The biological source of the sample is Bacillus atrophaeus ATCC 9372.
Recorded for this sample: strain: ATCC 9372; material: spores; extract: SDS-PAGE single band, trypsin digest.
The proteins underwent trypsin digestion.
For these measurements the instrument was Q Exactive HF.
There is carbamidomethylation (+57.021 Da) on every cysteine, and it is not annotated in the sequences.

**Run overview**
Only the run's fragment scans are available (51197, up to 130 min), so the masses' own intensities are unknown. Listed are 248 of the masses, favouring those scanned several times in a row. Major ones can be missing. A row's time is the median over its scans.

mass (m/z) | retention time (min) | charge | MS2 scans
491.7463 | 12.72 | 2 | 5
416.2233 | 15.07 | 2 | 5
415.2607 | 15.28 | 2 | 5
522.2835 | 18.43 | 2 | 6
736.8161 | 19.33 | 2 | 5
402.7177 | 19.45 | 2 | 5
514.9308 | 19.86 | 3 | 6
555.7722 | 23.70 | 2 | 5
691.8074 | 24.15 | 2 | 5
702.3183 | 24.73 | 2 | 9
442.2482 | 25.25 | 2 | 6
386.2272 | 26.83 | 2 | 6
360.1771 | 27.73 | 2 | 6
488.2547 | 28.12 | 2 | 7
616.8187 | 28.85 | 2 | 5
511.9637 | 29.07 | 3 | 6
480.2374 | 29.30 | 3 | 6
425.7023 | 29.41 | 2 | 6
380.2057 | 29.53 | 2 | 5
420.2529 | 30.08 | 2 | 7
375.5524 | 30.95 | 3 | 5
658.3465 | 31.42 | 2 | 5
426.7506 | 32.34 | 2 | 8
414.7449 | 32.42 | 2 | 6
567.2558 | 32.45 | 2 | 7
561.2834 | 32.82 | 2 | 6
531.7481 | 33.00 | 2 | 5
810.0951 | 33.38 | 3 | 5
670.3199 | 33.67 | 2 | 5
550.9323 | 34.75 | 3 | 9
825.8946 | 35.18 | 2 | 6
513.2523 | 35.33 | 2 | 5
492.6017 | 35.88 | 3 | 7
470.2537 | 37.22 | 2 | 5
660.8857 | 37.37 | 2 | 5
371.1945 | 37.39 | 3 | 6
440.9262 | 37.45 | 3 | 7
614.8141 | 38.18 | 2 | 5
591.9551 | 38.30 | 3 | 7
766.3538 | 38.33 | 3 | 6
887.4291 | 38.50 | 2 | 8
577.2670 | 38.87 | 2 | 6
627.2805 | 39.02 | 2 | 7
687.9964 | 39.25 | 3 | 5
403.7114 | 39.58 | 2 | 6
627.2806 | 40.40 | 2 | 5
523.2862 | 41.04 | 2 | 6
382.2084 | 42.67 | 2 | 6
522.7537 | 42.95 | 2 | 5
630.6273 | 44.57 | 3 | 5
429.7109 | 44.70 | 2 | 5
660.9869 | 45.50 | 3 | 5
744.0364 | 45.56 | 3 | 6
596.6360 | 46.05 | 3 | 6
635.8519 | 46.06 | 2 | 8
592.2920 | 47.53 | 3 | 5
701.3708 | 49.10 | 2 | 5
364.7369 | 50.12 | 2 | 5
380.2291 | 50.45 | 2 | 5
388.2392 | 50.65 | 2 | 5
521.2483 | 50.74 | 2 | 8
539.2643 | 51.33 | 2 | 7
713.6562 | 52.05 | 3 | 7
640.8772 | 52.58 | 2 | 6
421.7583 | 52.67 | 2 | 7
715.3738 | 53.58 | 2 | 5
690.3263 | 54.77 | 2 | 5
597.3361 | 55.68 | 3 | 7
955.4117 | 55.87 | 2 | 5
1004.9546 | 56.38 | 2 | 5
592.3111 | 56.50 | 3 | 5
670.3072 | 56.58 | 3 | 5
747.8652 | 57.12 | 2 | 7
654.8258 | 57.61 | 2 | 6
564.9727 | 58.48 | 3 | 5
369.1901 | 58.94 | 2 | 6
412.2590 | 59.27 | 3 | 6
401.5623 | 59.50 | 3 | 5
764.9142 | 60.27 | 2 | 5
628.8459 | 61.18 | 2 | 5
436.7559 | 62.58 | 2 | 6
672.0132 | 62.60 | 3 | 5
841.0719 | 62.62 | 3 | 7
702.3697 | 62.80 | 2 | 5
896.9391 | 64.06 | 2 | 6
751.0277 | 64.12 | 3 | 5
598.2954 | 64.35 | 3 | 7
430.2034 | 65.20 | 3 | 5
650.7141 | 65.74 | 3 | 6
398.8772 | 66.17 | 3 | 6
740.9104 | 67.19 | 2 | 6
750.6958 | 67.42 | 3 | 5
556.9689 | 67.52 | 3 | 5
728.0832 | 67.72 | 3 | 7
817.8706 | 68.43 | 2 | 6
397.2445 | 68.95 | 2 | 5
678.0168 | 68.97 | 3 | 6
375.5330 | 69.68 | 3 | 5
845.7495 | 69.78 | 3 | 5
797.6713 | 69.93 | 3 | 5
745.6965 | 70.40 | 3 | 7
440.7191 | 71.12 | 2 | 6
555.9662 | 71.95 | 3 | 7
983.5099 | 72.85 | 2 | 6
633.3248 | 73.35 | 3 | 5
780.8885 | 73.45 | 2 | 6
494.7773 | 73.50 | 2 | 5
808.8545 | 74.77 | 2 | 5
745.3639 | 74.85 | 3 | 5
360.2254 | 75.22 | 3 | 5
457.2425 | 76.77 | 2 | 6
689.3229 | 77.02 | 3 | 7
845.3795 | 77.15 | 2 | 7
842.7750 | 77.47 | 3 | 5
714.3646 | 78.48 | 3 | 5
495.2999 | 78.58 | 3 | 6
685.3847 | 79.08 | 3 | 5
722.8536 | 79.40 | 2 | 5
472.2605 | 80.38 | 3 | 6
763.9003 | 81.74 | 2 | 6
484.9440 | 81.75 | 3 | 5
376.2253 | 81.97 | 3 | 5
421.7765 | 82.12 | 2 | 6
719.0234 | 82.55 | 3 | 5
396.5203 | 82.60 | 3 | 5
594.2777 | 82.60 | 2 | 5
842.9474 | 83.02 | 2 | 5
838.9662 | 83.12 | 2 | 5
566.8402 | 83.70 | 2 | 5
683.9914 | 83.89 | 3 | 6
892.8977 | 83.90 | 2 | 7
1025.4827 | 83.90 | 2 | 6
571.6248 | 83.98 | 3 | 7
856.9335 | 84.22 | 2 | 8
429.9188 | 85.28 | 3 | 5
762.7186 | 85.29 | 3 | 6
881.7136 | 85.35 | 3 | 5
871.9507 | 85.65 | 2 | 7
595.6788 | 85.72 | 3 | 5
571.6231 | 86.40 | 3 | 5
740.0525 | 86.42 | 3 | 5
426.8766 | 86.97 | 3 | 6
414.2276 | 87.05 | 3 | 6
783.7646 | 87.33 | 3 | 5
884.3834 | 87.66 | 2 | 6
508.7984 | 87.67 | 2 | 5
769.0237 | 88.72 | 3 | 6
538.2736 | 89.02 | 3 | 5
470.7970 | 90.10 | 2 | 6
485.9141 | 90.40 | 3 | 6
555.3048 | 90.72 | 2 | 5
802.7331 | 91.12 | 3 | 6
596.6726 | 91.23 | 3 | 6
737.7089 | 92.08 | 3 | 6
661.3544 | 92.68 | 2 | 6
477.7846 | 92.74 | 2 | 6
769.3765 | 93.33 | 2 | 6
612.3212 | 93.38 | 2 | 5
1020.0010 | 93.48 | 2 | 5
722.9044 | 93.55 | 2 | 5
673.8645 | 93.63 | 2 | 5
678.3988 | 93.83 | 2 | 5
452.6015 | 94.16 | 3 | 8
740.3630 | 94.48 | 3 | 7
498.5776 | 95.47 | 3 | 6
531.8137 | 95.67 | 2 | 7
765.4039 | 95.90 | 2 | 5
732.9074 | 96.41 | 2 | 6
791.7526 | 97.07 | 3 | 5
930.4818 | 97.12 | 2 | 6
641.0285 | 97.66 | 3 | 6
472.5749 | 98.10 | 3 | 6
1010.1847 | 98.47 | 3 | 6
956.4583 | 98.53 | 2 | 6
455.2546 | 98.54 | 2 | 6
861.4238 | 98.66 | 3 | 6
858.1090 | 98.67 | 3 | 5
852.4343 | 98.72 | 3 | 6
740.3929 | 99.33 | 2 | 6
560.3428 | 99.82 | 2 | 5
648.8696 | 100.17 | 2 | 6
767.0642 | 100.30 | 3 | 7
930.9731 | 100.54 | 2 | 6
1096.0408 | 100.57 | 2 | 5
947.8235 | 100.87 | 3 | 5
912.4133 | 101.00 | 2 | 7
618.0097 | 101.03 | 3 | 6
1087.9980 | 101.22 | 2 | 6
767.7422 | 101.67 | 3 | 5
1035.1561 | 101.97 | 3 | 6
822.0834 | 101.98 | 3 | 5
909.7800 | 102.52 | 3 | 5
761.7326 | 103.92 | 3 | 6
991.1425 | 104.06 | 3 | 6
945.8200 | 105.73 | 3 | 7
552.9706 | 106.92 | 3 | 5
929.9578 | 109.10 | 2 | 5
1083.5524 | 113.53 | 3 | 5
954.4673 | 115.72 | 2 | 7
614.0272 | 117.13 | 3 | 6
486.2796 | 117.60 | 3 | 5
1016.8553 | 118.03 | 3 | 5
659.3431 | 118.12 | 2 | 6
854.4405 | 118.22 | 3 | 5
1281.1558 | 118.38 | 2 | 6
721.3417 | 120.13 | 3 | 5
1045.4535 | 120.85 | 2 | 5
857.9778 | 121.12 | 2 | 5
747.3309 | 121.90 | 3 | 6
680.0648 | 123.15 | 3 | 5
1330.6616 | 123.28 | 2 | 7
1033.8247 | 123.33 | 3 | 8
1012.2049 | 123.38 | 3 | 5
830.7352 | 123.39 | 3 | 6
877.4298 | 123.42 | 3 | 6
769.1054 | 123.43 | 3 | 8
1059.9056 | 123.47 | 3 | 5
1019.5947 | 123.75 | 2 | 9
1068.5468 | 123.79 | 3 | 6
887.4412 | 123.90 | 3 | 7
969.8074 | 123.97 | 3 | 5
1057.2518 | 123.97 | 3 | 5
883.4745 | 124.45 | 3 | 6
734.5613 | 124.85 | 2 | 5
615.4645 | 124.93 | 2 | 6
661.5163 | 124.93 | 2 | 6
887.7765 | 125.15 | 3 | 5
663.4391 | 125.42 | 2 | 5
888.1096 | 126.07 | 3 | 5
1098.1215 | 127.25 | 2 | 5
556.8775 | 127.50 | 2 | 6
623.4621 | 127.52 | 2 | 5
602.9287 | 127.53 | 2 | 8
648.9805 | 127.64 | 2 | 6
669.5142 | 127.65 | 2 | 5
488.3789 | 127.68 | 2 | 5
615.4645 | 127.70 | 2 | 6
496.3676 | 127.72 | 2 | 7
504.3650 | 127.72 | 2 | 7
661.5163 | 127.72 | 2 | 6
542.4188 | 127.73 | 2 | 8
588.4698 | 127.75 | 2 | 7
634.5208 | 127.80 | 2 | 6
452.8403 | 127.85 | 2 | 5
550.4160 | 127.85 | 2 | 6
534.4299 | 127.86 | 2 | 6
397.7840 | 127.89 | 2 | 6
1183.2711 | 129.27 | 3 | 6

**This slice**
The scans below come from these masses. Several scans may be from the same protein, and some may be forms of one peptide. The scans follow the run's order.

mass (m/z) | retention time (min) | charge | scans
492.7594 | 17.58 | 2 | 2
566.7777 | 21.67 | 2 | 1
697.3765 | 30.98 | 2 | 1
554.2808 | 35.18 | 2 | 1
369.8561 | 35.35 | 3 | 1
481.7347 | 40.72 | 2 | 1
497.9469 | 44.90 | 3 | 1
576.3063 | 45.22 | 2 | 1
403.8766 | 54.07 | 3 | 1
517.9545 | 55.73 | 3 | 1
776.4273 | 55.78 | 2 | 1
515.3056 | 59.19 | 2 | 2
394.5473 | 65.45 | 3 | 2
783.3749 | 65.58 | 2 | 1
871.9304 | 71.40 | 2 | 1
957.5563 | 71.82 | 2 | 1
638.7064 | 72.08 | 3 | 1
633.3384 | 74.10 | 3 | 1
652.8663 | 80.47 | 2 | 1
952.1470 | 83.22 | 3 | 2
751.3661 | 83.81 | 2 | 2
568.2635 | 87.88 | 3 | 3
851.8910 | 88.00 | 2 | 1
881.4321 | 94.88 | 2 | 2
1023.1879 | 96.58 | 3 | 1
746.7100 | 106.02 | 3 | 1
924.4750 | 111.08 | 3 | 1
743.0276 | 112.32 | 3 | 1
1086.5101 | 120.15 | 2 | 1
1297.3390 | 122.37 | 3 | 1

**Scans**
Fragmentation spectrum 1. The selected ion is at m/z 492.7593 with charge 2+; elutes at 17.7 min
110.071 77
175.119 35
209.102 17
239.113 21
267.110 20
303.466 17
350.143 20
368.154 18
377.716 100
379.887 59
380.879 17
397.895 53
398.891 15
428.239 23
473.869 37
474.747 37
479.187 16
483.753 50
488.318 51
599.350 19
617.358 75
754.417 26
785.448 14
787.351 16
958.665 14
Leading candidate: ETHETVIR [0.99]
Protein: Ornithine aminotransferase (rocD, A0ABM5M3F8)
Ion assignments: 110.071 imm(H) | 175.119 y1 | 239.113 int(TH) | 267.110 int(HE) | 350.143 b3-18 | 368.154 b3 | 377.716 y6^2 | 428.239 y7^2 | 479.187 b4-18 | 483.753 parent-18^2 | 488.318 y4 | 599.350 y5-18 | 617.358 y5 | 754.417 y6

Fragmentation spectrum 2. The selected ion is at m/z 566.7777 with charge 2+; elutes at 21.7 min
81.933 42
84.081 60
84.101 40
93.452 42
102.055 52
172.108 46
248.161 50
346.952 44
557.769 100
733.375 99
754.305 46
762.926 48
Leading candidate: QAAENEEITK [0.60]
Protein: Small ribosomal subunit biogenesis GTPase RsgA (rsgA, A0ABM5LWA7), if the peptide is right
Ion assignments: 84.081 imm(K-17) | 102.055 imm(E) | 172.108 a2 | 248.161 y2 | 557.769 parent-18^2 | 733.375 y6 | 754.305 b7-18

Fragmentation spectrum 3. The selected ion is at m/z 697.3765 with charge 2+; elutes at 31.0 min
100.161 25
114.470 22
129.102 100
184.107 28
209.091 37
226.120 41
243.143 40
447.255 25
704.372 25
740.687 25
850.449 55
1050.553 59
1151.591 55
Leading candidate: NKTTVFAGQSGVGK [0.90]
Protein: Small ribosomal subunit biogenesis GTPase RsgA (rsgA, A0ABM5LWA7)
Ion assignments: 129.102 y1-18 | 226.120 b2-17 | 243.143 b2 | 447.255 y5 | 850.449 y9 | 1050.553 y11 | 1151.591 y12

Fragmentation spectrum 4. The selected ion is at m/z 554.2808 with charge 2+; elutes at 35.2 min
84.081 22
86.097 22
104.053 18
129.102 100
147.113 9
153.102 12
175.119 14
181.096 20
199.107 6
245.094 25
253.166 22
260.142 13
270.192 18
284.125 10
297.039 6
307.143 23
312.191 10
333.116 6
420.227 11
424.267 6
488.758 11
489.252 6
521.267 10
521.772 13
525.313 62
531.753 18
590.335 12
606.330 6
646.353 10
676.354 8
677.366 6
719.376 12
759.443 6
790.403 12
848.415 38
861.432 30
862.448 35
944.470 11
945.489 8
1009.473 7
Leading candidate: MKEEGLLCK [0.99]
Protein: Ornithine aminotransferase (rocD, A0ABM5M3F8)
Ion assignments: 84.081 imm(K-17) | 86.097 imm(L/I) | 104.053 imm(M) | 129.102 y1-18 | 147.113 y1 | 260.142 b2 | 307.143 y2 | 420.227 y3 | 488.758 y8^2 | 590.335 y5 | 719.376 y6 | 848.415 y7

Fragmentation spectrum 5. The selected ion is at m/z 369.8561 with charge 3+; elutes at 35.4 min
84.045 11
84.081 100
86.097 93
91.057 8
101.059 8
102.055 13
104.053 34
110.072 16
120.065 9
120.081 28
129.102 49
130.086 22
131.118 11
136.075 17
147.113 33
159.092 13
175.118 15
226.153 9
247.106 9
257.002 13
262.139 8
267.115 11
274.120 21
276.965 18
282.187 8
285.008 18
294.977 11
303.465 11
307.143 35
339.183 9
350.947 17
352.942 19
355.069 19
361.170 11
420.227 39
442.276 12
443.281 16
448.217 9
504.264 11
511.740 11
The same neutral mass as scan 4, in a different charge state and at about the same time. Shared peaks include scan 4's y1, y2 and y3.
Leading candidate: MKEEGLLCK [0.90]
Protein: Ornithine aminotransferase (rocD, A0ABM5M3F8)
Ion assignments: 84.045 imm(E-18) | 84.081 imm(K-17) | 86.097 imm(L/I) | 102.055 imm(E) | 104.053 imm(M) | 129.102 y1-18 | 130.086 y1-17 | 147.113 y1 | 307.143 y2 | 420.227 y3

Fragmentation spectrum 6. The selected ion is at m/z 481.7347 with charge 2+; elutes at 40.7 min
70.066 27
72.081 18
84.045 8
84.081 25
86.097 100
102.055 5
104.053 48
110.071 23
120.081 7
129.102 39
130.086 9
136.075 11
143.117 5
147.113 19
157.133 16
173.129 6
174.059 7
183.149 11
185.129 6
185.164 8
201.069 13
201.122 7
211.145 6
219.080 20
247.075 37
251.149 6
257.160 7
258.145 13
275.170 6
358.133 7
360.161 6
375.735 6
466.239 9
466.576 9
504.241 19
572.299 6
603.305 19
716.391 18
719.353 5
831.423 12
Leading candidate: MDLVNDQK [0.99]
Protein: Small ribosomal subunit biogenesis GTPase RsgA (rsgA, A0ABM5LWA7)
Ion assignments: 72.081 imm(V) | 84.045 imm(Q-17) | 84.081 imm(K-17) | 86.097 imm(L/I) | 104.053 imm(M) | 129.102 y1-18 | 130.086 y1-17 | 147.113 y1 | 219.080 a2 | 247.075 b2 | 257.160 y2-18 | 258.145 y2-17 | 275.170 y2 | 358.133 int(NDQ) | 360.161 b3 | 504.241 y4 | 603.305 y5 | 716.391 y6 | 831.423 y7

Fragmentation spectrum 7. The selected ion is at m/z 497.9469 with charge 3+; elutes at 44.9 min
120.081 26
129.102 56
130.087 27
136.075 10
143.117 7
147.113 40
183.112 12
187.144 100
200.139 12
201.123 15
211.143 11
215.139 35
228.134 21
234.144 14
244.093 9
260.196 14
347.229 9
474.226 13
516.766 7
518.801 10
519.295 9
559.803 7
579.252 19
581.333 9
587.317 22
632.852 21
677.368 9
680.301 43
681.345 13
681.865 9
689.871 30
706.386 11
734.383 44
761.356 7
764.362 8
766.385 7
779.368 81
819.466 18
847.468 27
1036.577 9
Leading candidate: INEVAERVPHLSK [0.99]
Protein: Dihydroxy-acid dehydratase (ilvD, A0ABM5LXL3)
Ion assignments: 129.102 y1-18 | 130.087 y1-17 | 147.113 y1 | 200.139 a2 | 228.134 b2 | 234.144 y2 | 347.229 y3 | 518.801 y9^2 | 581.333 y5 | 632.852 y11^2 | 689.871 y12^2 | 1036.577 y9

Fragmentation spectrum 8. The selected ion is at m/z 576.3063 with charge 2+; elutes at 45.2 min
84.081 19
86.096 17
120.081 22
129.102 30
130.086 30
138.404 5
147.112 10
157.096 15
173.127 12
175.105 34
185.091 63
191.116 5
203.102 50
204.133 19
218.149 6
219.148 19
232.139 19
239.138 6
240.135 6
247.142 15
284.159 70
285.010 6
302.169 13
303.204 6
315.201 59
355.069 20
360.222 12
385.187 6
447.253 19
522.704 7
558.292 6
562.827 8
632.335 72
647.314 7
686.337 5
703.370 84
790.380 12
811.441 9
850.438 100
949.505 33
Leading candidate: TTVFAGQSGVGK [0.99]
Protein: Small ribosomal subunit biogenesis GTPase RsgA (rsgA, A0ABM5LWA7)
Ion assignments: 84.081 imm(K-17) | 120.081 imm(F) | 129.102 y1-18 | 130.086 y1-17 | 147.112 y1 | 157.096 int(GV) | 175.105 a2 | 185.091 b2-18 | 203.102 b2 | 204.133 y2 | 219.148 int(VF-28) | 247.142 int(VF) | 284.159 b3-18 | 302.169 b3 | 303.204 y3 | 360.222 y4 | 447.253 y5 | 632.335 y7 | 686.337 y8-17 | 703.370 y8 | 850.438 y9 | 949.505 y10

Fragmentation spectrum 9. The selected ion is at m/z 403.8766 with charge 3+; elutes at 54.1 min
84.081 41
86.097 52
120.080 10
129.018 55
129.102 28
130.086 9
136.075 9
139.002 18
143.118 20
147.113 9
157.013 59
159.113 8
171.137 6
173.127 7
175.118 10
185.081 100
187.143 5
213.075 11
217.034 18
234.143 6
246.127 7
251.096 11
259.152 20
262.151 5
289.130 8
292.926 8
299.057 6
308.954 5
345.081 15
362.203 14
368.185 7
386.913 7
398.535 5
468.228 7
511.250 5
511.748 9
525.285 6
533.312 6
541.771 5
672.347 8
Leading candidate: KEQINDFTSK [0.25]
Protein: NTP pyrophosphohydrolase (BATR1942_20895, A0ABN3ZGY9), if the peptide is right
Ion assignments: 84.081 imm(K-17) | 86.097 imm(L/I) | 120.080 imm(F) | 129.102 y1-18 | 130.086 y1-17 | 147.113 y1 | 234.143 y2 | 468.228 y8-17^2

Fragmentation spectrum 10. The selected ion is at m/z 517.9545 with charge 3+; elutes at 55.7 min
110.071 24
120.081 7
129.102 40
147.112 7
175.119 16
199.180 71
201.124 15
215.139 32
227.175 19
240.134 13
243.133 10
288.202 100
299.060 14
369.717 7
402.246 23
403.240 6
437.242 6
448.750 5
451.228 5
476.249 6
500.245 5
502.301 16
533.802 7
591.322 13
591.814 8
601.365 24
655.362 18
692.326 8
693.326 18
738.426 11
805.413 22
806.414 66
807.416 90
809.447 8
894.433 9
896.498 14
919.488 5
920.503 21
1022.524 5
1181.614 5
Leading candidate: LEKDGISAHVVDLR [0.99]
Protein: Branched-chain alpha-keto acid dehydrogenase E1 subunit (BATR1942_10325, A0ABM5LYK0)
Ion assignments: 110.071 imm(H) | 175.119 y1 | 215.139 a2 | 243.133 b2 | 288.202 y2 | 369.717 y6^2 | 437.242 y12^3 | 448.750 y8^2 | 451.228 int(HVVD) | 476.249 b9^2 | 502.301 y4 | 533.802 y10^2 | 591.322 y11^2 | 601.365 y5 | 655.362 y12^2 | 738.426 y6 | 896.498 y8 | 1181.614 y11

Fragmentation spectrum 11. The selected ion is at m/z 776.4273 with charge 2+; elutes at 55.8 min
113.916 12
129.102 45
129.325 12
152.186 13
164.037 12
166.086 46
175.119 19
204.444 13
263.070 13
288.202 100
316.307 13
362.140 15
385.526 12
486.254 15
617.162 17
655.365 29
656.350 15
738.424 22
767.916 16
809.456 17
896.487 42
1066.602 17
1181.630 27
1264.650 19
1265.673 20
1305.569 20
The same neutral mass as scan 10, in a different charge state and at about the same time. The peaks in common include scan 10's y1, y2, y6, y8, y11 and y12^2.
Leading candidate: LEKDGISAHVVDLR [0.99]
Protein: Branched-chain alpha-keto acid dehydrogenase E1 subunit (BATR1942_10325, A0ABM5LYK0)
Ion assignments: 175.119 y1 | 288.202 y2 | 486.254 b4 | 655.365 y12^2 | 656.350 b6 | 738.424 y6 | 767.916 parent-17^2 | 809.456 y7 | 896.487 y8 | 1066.602 y10 | 1181.630 y11 | 1264.650 b12

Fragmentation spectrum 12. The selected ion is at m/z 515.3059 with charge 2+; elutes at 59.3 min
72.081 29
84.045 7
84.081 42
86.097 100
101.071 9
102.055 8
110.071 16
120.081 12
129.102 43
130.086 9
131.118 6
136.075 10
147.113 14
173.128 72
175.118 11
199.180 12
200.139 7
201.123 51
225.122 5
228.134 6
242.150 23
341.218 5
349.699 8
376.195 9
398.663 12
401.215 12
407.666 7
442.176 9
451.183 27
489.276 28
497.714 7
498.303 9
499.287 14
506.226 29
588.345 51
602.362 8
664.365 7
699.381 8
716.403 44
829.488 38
Leading candidate: TVIQVINSR [0.99]
Protein: CotV (BATR1942_03535, A0ABM5LVA3)
Ion assignments: 72.081 imm(V) | 84.045 imm(Q-17) | 86.097 imm(L/I) | 101.071 imm(Q) | 173.128 a2 | 175.118 y1 | 200.139 int(QV-28) | 201.123 b2 | 228.134 int(QV) | 242.150 int(IQ) | 341.218 int(VIQ) | 349.699 y6-18^2 | 376.195 y3 | 489.276 y4 | 588.345 y5 | 699.381 y6-17 | 716.403 y6 | 829.488 y7

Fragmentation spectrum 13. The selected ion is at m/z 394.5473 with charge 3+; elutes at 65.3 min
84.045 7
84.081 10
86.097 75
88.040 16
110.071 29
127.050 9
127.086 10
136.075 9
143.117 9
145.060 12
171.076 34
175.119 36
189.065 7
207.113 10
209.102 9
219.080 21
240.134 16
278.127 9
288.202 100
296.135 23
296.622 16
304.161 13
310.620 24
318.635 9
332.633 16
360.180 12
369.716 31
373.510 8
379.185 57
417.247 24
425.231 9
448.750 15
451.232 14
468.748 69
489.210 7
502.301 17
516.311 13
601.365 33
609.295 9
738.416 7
Relative to scan 10, the neutral mass is about 370.22 Da lighter. Shared peaks include that scan's y1, y2, y4, y5, y6^2 and y8^2.
Leading candidate: DGISAHVVDLR [0.99]
Protein: Branched-chain alpha-keto acid dehydrogenase E1 subunit (BATR1942_10325, A0ABM5LYK0)
Ion assignments: 86.097 imm(L/I) | 88.040 a1 | 110.071 imm(H) | 145.060 a2 | 175.119 y1 | 209.102 int(AH) | 278.127 int(SAH-18) | 288.202 y2 | 296.135 int(SAH) | 369.716 y6^2 | 448.750 y8^2 | 451.232 int(HVVD) | 502.301 y4 | 601.365 y5

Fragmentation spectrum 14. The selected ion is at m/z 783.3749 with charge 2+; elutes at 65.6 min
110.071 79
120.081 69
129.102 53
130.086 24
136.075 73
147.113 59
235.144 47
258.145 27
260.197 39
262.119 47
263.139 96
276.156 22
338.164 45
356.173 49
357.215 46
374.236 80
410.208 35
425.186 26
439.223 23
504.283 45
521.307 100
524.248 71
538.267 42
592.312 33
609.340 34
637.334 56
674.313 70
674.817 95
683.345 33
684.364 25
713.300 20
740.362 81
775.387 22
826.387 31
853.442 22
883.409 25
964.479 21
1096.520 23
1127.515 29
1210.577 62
Leading candidate: AFHNDQLGPFYEK [0.99]
Protein: Ornithine aminotransferase (rocD, A0ABM5M3F8)
Ion assignments: 110.071 imm(H) | 120.081 imm(F) | 129.102 y1-18 | 130.086 y1-17 | 136.075 imm(Y) | 147.113 y1 | 258.145 y2-18 | 276.156 y2 | 338.164 b3-18 | 356.173 b3 | 439.223 y3 | 674.313 y11^2 | 674.817 y11^2 M+1 | 683.345 y5 | 713.300 b6 | 740.362 y6 | 826.387 b7 | 853.442 y7 | 883.409 b8 | 964.479 y8-17 | 1096.520 y9 | 1127.515 b10 | 1210.577 y10

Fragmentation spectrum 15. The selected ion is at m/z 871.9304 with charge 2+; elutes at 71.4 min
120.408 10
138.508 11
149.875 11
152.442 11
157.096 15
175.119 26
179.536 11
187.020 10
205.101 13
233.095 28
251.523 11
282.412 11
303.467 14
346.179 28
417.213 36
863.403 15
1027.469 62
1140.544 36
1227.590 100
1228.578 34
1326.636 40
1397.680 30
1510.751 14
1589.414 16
Leading candidate: TMLAVSLSSEEEYKR [0.90]
Protein: Ornithine aminotransferase (rocD, A0ABM5M3F8)
Ion assignments: 175.119 y1 | 205.101 a2 | 233.095 b2 | 346.179 b3 | 417.213 b4 | 1027.469 y8 | 1140.544 y9 | 1227.590 y10 | 1326.636 y11 | 1397.680 y12 | 1510.751 y13

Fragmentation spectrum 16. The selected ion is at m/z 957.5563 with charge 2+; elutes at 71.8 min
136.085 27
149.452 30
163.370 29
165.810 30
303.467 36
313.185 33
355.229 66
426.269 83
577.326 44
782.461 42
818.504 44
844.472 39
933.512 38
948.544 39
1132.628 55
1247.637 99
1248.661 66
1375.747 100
Leading candidate: IIQALKDQADKITLTSR [0.99]
Protein: Ornithine aminotransferase (rocD, A0ABM5M3F8)
Ion assignments: 313.185 int(IQA) | 355.229 b3 | 426.269 b4 | 577.326 y5 | 782.461 b7 | 818.504 y7 | 844.472 y15^2 | 948.544 parent-18^2 | 1132.628 y10 | 1247.637 y11 | 1375.747 y12

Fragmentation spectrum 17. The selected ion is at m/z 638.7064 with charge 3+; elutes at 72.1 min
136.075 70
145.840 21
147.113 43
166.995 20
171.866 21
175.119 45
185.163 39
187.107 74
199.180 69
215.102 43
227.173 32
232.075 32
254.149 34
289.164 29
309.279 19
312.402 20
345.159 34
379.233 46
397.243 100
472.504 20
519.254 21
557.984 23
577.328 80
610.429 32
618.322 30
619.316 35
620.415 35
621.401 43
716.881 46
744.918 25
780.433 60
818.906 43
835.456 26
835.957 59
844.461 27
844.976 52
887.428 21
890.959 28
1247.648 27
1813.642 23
Same neutral mass as scan 16, in a different charge state and at about the same time. Recurring here: that scan's y5, y11 and y15^2.
Leading candidate: IIQALKDQADKITLTSR [0.90]
Protein: Ornithine aminotransferase (rocD, A0ABM5M3F8)
Ion assignments: 175.119 y1 | 199.180 a2 | 227.173 b2 | 289.164 y5^2 | 577.328 y5 | 744.918 y13^2 | 780.433 y14^2 | 835.456 y15-18^2 | 835.957 y15-17^2 | 844.461 y15^2 | 1247.648 y11

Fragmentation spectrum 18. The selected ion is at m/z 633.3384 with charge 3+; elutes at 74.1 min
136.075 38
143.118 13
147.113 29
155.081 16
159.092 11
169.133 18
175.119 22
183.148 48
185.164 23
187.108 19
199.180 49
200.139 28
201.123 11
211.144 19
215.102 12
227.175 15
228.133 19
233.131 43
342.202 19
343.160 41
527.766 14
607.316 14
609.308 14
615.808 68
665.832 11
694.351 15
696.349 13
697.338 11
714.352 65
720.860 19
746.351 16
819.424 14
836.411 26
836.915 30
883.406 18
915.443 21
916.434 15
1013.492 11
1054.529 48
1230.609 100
Leading candidate: ILDVQVPEEEWEKRK [0.90]
Protein: Dihydroxy-acid dehydratase (ilvD, A0ABM5LXL3)
Ion assignments: 147.113 y1 | 159.092 imm(W) | 199.180 a2 | 227.175 b2 | 342.202 b3 | 343.160 int(DVQ) | 615.808 y9^2 | 720.860 y11-17^2 | 836.411 y13^2 | 836.915 y13^2 M+1 | 1230.609 y9

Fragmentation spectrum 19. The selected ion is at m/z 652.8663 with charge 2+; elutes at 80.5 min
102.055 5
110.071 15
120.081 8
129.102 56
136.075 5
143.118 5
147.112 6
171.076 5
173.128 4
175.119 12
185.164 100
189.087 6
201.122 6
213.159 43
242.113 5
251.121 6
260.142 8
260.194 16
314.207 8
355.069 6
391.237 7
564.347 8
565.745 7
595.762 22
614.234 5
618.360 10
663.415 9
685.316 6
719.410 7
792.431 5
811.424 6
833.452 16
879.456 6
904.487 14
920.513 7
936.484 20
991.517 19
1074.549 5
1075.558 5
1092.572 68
Leading candidate: LVTSANTGGIMKI [0.99]
Protein: Dihydroxy-acid dehydratase (ilvD, A0ABM5LXL3)
Ion assignments: 171.076 int(TS-18) | 173.128 int(VT-28) | 185.164 a2 | 189.087 int(TS) | 201.122 int(VT) | 213.159 b2 | 260.142 int(MK) | 260.194 y2 | 314.207 b3 | 391.237 y3 | 618.360 y6 | 719.410 y7 | 833.452 y8 | 904.487 y9 | 991.517 y10 | 1074.549 y11-18 | 1075.558 y11-17 | 1092.572 y11
Likely interfering peptide: HSIIIVAEGVGSGVEFGKR, 3+, precursor 652.36. Ions: 175.119 y1 | 564.347 b5 | 663.415 b6 | 792.431 y7 | 920.513 b9 | 936.484 y9

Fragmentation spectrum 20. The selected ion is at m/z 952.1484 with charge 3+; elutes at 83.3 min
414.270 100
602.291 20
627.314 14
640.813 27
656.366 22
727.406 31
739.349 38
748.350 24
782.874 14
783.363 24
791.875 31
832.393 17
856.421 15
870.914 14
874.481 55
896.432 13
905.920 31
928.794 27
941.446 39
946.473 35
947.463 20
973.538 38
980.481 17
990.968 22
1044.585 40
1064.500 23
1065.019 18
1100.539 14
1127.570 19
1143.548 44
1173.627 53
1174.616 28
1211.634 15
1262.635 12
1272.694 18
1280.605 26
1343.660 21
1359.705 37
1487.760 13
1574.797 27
Leading candidate: APYGGGVHGALYHSQSVEAVFANQPGLK [0.99]
Protein: Branched-chain alpha-keto acid dehydrogenase E1 subunit (BATR1942_10325, A0ABM5LYK0)
Ion assignments: 414.270 y4 | 602.291 b7 | 640.813 b13^2 | 656.366 y6 | 727.406 y7 | 739.349 b8 | 748.350 b15^2 | 782.874 b16-18^2 | 783.363 b16-17^2 | 791.875 b16^2 | 832.393 b17-18^2 | 856.421 y16^2 | 874.481 y8 | 905.920 b18^2 | 941.446 b19^2 | 946.473 parent-17^3 | 973.538 y9 | 980.481 b11 | 990.968 b20^2 | 1044.585 y10 | 1064.500 b21^2 | 1143.548 b12 | 1173.627 y11 | 1272.694 y12 | 1280.605 b13 | 1343.660 y26^2 | 1359.705 y13 | 1487.760 y14 | 1574.797 y15

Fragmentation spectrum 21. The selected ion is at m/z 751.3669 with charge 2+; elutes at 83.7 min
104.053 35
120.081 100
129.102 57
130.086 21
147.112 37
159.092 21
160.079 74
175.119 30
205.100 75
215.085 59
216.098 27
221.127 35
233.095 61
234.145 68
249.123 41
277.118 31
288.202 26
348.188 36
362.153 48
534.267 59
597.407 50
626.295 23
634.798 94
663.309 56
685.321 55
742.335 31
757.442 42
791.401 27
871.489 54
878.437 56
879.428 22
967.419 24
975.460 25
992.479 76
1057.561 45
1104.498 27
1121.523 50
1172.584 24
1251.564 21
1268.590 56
Leading candidate: TNNDWNCPIVIR [0.99]
Protein: Branched-chain alpha-keto acid dehydrogenase E1 subunit (BATR1942_10325, A0ABM5LYK0)
Ion assignments: 159.092 imm(W) | 175.119 y1 | 216.098 b2 | 288.202 y2 | 597.407 y5 | 757.442 y6 | 871.489 y7 | 1057.561 y8 | 1172.584 y9

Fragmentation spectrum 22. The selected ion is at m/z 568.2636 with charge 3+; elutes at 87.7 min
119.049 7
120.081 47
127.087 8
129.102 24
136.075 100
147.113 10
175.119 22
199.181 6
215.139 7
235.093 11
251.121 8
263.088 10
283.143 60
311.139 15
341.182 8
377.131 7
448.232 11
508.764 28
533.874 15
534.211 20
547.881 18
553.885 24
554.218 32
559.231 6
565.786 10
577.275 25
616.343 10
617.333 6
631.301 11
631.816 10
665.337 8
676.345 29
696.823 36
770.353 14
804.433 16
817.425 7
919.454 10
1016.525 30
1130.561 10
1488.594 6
Leading candidate: YFMMNPDKVEAAMR [0.99]
Protein: Branched-chain alpha-keto acid dehydrogenase E1 subunit (BATR1942_10325, A0ABM5LYK0)
Ion assignments: 120.081 imm(F) | 136.075 imm(Y) | 175.119 y1 | 235.093 int(MM-28) | 263.088 int(MM) | 283.143 a2 | 311.139 b2 | 341.182 int(PDK) | 377.131 int(MMN) | 448.232 y4 | 508.764 y9^2 | 565.786 y10^2 | 577.275 y5 | 631.301 y11^2 | 676.345 y6 | 696.823 y12^2 | 770.353 y13^2 | 804.433 y7 | 919.454 y8 | 1016.525 y9 | 1130.561 y10

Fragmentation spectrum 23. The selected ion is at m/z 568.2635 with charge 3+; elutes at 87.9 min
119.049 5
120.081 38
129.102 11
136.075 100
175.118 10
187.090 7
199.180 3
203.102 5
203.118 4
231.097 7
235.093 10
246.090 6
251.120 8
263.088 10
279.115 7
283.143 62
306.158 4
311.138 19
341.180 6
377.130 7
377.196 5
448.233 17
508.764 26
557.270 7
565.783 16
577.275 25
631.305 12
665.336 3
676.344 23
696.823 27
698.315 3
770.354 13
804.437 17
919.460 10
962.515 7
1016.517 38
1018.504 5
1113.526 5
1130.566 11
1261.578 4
The same precursor as scan 22 and at about the same time. The peaks in common include scan 22's y8, y9, y9^2, y10, y10^2, y11^2, y12^2 and y13^2.
Leading candidate: YFMMNPDKVEAAMR [0.99]
Protein: Branched-chain alpha-keto acid dehydrogenase E1 subunit (BATR1942_10325, A0ABM5LYK0)
Ion assignments: 120.081 imm(F) | 136.075 imm(Y) | 175.118 y1 | 235.093 int(MM-28) | 246.090 int(MN) | 251.120 int(FM-28) | 263.088 int(MM) | 279.115 int(FM) | 283.143 a2 | 306.158 y2 | 311.138 b2 | 341.180 int(PDK) | 377.130 int(MMN) | 377.196 y3 | 448.233 y4 | 508.764 y9^2 | 557.270 y10-17^2 | 565.783 y10^2 | 577.275 y5 | 631.305 y11^2 | 676.344 y6 | 696.823 y12^2 | 770.354 y13^2 | 804.437 y7 | 919.460 y8 | 1016.517 y9 | 1113.526 y10-17 | 1130.566 y10

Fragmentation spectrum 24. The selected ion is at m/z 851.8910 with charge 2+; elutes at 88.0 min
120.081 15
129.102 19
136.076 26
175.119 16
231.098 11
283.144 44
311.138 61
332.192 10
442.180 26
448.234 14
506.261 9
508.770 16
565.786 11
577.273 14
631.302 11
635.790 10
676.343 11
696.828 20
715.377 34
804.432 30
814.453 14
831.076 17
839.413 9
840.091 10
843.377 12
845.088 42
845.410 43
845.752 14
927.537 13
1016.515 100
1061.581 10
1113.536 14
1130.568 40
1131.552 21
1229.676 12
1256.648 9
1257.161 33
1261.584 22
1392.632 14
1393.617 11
Same neutral mass as scan 23, at another charge and at about the same time. Recurring here: scan 23's y6, y7, y9, y9^2, y10, y10^2, y11^2 and y12^2.
Leading candidate: YFMMNPDKVEAAMR [0.99]
Protein: Branched-chain alpha-keto acid dehydrogenase E1 subunit (BATR1942_10325, A0ABM5LYK0)
Ion assignments: 120.081 imm(F) | 136.076 imm(Y) | 175.119 y1 | 283.144 a2 | 311.138 b2 | 442.180 b3 | 448.234 y4 | 508.770 y9^2 | 565.786 y10^2 | 577.273 y5 | 631.302 y11^2 | 676.343 y6 | 696.828 y12^2 | 804.432 y7 | 843.377 parent-17^2 | 1016.515 y9 | 1113.536 y10-17 | 1130.568 y10 | 1261.584 y11 | 1392.632 y12

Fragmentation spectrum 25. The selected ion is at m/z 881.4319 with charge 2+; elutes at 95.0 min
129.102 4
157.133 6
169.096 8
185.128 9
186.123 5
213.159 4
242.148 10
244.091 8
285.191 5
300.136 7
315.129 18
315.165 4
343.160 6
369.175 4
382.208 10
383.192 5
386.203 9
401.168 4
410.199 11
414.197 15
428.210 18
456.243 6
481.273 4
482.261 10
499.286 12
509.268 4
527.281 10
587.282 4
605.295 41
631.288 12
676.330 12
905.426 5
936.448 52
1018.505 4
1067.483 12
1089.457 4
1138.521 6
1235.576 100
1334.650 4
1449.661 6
Leading candidate: LAGADVPAMPYAPTMEK [0.99]
Protein: Branched-chain alpha-keto acid dehydrogenase E1 subunit (BATR1942_10325, A0ABM5LYK0)
Ion assignments: 129.102 y1-18 | 157.133 a2 | 169.096 int(PA) | 185.128 b2 | 242.148 b3 | 244.091 int(GAD) | 300.136 int(PAM) | 315.129 int(AGAD) | 343.160 int(GADV) | 383.192 int(ADVP) | 410.199 b5-18 | 428.210 b5 | 499.286 a6 | 509.268 b6-18 | 527.281 b6 | 587.282 y5-18 | 605.295 y5 | 631.288 int(PAMPYA) | 676.330 y6 | 936.448 y8 | 1067.483 y9 | 1138.521 y10 | 1235.576 y11 | 1334.650 y12 | 1449.661 y13

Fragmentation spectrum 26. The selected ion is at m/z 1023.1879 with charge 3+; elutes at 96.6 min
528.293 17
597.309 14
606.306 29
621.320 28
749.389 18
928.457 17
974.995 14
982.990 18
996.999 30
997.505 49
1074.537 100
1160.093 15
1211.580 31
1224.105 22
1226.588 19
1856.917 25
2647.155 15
Leading candidate: TLGETIAGHEIKDYDVIHPLDQPFTEK as its M+1 isotope [0.60]
Protein: Dihydroxy-acid dehydratase (ilvD, A0ABM5LXL3), if the peptide is right
Ion assignments: 597.309 y10-18^2 | 606.306 y10^2 | 621.320 y5 | 749.389 y6 | 928.457 b17^2 | 996.999 b18^2 | 997.505 b18^2 M+1 | 1074.537 y9 | 1211.580 y10 | 1226.588 y21^2

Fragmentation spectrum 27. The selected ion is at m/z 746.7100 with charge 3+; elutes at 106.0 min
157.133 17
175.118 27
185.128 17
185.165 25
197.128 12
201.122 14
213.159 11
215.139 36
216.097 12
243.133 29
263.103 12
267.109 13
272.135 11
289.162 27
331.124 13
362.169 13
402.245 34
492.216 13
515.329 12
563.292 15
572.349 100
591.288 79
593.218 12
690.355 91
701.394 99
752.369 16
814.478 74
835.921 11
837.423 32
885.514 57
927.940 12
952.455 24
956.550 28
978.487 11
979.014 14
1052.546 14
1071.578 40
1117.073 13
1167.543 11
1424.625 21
Leading candidate: HEGPAVVFDSQDAALEGIINR [0.99]
Protein: Dihydroxy-acid dehydratase (ilvD, A0ABM5LXL3)
Ion assignments: 157.133 int(AL-28) | 175.118 y1 | 185.128 int(AL) | 215.139 int(LE-28) | 216.097 int(SQ) | 243.133 int(LE) | 263.103 int(FD) | 267.109 b2 | 272.135 y2-17 | 289.162 y2 | 331.124 int(DSQ) | 362.169 int(VFD) | 402.245 y3 | 492.216 b5 | 515.329 y4 | 563.292 a6 | 572.349 y5 | 591.288 b6 | 690.355 b7 | 701.394 y6 | 814.478 y7 | 837.423 b8 | 885.514 y8 | 952.455 b9 | 956.550 y9 | 1071.578 y10 | 1167.543 b11

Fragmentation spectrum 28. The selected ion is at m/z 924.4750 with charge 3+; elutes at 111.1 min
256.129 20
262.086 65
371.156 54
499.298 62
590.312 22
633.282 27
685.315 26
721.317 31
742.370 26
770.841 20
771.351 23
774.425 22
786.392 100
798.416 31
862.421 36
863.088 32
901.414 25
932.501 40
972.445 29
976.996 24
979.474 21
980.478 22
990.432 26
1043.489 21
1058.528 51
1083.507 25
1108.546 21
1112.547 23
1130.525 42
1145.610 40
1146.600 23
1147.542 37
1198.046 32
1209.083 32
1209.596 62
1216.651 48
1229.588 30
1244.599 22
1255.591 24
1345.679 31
Leading candidate: LAPASDVYIEDLHEAGGVSAALNELSK as its M+2 isotope [0.90]
Protein: Dihydroxy-acid dehydratase (ilvD, A0ABM5LXL3)
Ion assignments: 256.129 int(PAS) | 371.156 int(PASD) | 590.312 y5 | 633.282 int(PASDVY) | 774.425 y7 | 798.416 y16^2 | 862.421 y25^3 | 932.501 y9 | 976.996 y19^2 | 1058.528 y20^2 | 1145.610 y12 | 1209.083 y23^2 | 1216.651 y13 | 1244.599 y24^2 | 1345.679 y14

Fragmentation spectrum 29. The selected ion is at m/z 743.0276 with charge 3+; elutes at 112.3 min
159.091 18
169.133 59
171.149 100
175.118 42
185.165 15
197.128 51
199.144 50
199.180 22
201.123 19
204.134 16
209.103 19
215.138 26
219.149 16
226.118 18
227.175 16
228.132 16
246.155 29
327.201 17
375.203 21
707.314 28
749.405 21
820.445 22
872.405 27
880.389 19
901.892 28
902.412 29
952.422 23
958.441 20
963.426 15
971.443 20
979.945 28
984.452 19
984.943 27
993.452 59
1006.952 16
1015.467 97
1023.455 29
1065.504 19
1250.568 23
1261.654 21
Leading candidate: PVMSYIDAVNLAMKEEMER as its M+1 isotope [0.90]
Protein: Branched-chain alpha-keto acid dehydrogenase E1 subunit (BATR1942_10325, A0ABM5LYK0)
Ion assignments: 169.133 a2 | 175.118 y1 | 197.128 b2 | 327.201 int(VNL) | 952.422 y7 | 1006.952 y17-17^2 | 1015.467 y17^2 | 1023.455 y8

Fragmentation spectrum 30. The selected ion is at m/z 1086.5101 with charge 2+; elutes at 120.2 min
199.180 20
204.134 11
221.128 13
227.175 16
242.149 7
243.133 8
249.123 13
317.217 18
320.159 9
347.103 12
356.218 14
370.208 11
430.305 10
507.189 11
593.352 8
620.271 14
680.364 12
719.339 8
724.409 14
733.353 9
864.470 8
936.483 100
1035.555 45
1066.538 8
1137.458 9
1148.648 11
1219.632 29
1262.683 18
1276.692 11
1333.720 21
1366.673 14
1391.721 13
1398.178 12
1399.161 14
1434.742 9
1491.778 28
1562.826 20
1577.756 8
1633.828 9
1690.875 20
Leading candidate: TFACDWENIVPDMYILGK [0.99]
Protein: Ornithine aminotransferase (rocD, A0ABM5M3F8)
Ion assignments: 199.180 int(IL-28) | 204.134 y2 | 221.128 a2 | 227.175 int(IL) | 249.123 b2 | 317.217 y3 | 320.159 b3 | 347.103 int(ACD) | 430.305 y4 | 507.189 int(PDMY) | 620.271 int(PDMYI) | 724.409 y6 | 936.483 y8 | 1035.555 y9 | 1137.458 b9 | 1148.648 y10 | 1262.683 y11 | 1391.721 y12
Likely interfering peptide: ALQGLGAAGTGPIAMALSADLFK, 2+, precursor 1087.09. Ions: 370.208 b4 | 680.364 y6 | 1276.692 y12 | 1333.720 y13 | 1491.778 y15 | 1562.826 y16 | 1690.875 y18

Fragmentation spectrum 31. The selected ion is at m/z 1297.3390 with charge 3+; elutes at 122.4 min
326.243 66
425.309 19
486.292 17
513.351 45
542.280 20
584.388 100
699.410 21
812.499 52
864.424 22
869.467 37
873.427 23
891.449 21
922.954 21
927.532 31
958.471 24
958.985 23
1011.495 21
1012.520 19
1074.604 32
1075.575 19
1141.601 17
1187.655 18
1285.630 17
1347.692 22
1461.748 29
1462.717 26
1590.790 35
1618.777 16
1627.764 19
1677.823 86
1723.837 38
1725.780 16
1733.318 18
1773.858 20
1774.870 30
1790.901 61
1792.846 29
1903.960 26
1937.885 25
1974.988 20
Leading candidate: VLLVTEDNKEGSIMSEVAAIISENCLFDLDAPIKR [0.99]
Protein: Branched-chain alpha-keto acid dehydrogenase E1 subunit (BATR1942_10325, A0ABM5LYK0)
Ion assignments: 326.243 b3 | 425.309 b4 | 513.351 y4 | 584.388 y5 | 699.410 y6 | 812.499 y7 | 864.424 b16-18^2 | 873.427 b16^2 | 922.954 b17^2 | 927.532 y8 | 958.471 b18^2 | 1074.604 y9 | 1141.601 b10 | 1187.655 y10 | 1285.630 b12 | 1347.692 y11 | 1461.748 y12 | 1590.790 y13 | 1677.823 y14 | 1733.318 y31^2 | 1773.858 y15-17 | 1774.870 y15-17 M+1 | 1790.901 y15 | 1903.960 y16 | 1974.988 y17

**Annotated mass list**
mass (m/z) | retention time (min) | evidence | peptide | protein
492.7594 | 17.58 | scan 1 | ETHETVIR | rocD
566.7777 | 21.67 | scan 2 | QAAENEEITK (uncertain) | rsgA, if the peptide is right
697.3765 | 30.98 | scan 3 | NKTTVFAGQSGVGK | rsgA
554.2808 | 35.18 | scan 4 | MKEEGLLCK | rocD
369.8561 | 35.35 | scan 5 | MKEEGLLCK | rocD
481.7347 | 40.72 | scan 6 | MDLVNDQK | rsgA
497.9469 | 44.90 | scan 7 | INEVAERVPHLSK | ilvD
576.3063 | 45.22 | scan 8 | TTVFAGQSGVGK | rsgA
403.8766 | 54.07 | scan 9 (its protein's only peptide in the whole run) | KEQINDFTSK (only a guess) | NTP pyrophosphohydrolase (A0ABN3ZGY9), if the peptide is right (rests on one peptide)
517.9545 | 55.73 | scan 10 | LEKDGISAHVVDLR | Branched-chain alpha-keto acid dehydrogenase E1 subunit (A0ABM5LYK0)
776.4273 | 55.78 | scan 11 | LEKDGISAHVVDLR | Branched-chain alpha-keto acid dehydrogenase E1 subunit (A0ABM5LYK0)
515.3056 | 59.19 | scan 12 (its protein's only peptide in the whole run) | TVIQVINSR | CotV (A0ABM5LVA3) (rests on one peptide)
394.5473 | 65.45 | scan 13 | DGISAHVVDLR | Branched-chain alpha-keto acid dehydrogenase E1 subunit (A0ABM5LYK0)
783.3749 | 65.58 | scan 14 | AFHNDQLGPFYEK | rocD
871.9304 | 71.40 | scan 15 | TMLAVSLSSEEEYKR | rocD
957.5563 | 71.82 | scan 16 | IIQALKDQADKITLTSR | rocD
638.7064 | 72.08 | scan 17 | IIQALKDQADKITLTSR | rocD
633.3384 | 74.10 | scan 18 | ILDVQVPEEEWEKRK | ilvD
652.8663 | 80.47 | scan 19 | LVTSANTGGIMKI | ilvD
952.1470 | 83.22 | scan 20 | APYGGGVHGALYHSQSVEAVFANQPGLK | Branched-chain alpha-keto acid dehydrogenase E1 subunit (A0ABM5LYK0)
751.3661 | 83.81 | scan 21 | TNNDWNCPIVIR | Branched-chain alpha-keto acid dehydrogenase E1 subunit (A0ABM5LYK0)
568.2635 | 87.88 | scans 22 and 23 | YFMMNPDKVEAAMR | Branched-chain alpha-keto acid dehydrogenase E1 subunit (A0ABM5LYK0)
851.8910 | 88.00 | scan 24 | YFMMNPDKVEAAMR | Branched-chain alpha-keto acid dehydrogenase E1 subunit (A0ABM5LYK0)
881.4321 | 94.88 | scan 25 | LAGADVPAMPYAPTMEK | Branched-chain alpha-keto acid dehydrogenase E1 subunit (A0ABM5LYK0)
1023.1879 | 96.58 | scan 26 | TLGETIAGHEIKDYDVIHPLDQPFTEK as its M+1 isotope (uncertain) | ilvD, if the peptide is right
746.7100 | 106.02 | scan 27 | HEGPAVVFDSQDAALEGIINR | ilvD
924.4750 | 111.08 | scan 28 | LAPASDVYIEDLHEAGGVSAALNELSK as its M+2 isotope | ilvD
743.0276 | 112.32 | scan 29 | PVMSYIDAVNLAMKEEMER as its M+1 isotope | Branched-chain alpha-keto acid dehydrogenase E1 subunit (A0ABM5LYK0)
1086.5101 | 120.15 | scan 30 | TFACDWENIVPDMYILGK | rocD
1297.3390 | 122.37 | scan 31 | VLLVTEDNKEGSIMSEVAAIISENCLFDLDAPIKR | Branched-chain alpha-keto acid dehydrogenase E1 subunit (A0ABM5LYK0)

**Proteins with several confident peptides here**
- Scans 1, 4, 5, 14, 15, 16, 17 and 30: 6 peptides of Ornithine aminotransferase (rocD, A0ABM5M3F8). These scans cover residues 64-93, 148-162, 241-258 and 359-375 of its 401 residues.
- Scans 3, 6 and 8: 3 peptides of Small ribosomal subunit biogenesis GTPase RsgA (rsgA, A0ABM5LWA7). These scans cover residues 120-127 and 166-179 of its 300 residues. Scan 2 may belong here too.
- Scans 7, 18, 19, 27 and 28: 5 peptides of Dihydroxy-acid dehydratase (ilvD, A0ABM5LXL3). These scans cover residues 294-333, 404-424, 511-525 and 546-558 of its 558 residues. Scan 26 may belong here too.
- Scans 10, 11, 13, 20, 21, 22, 23, 24, 25, 29 and 31: 8 peptides of Branched-chain alpha-keto acid dehydrogenase E1 subunit (BATR1942_10325, A0ABM5LYK0). These scans cover residues 2-20, 105-144, 224-237 and 257-322 of its 327 residues.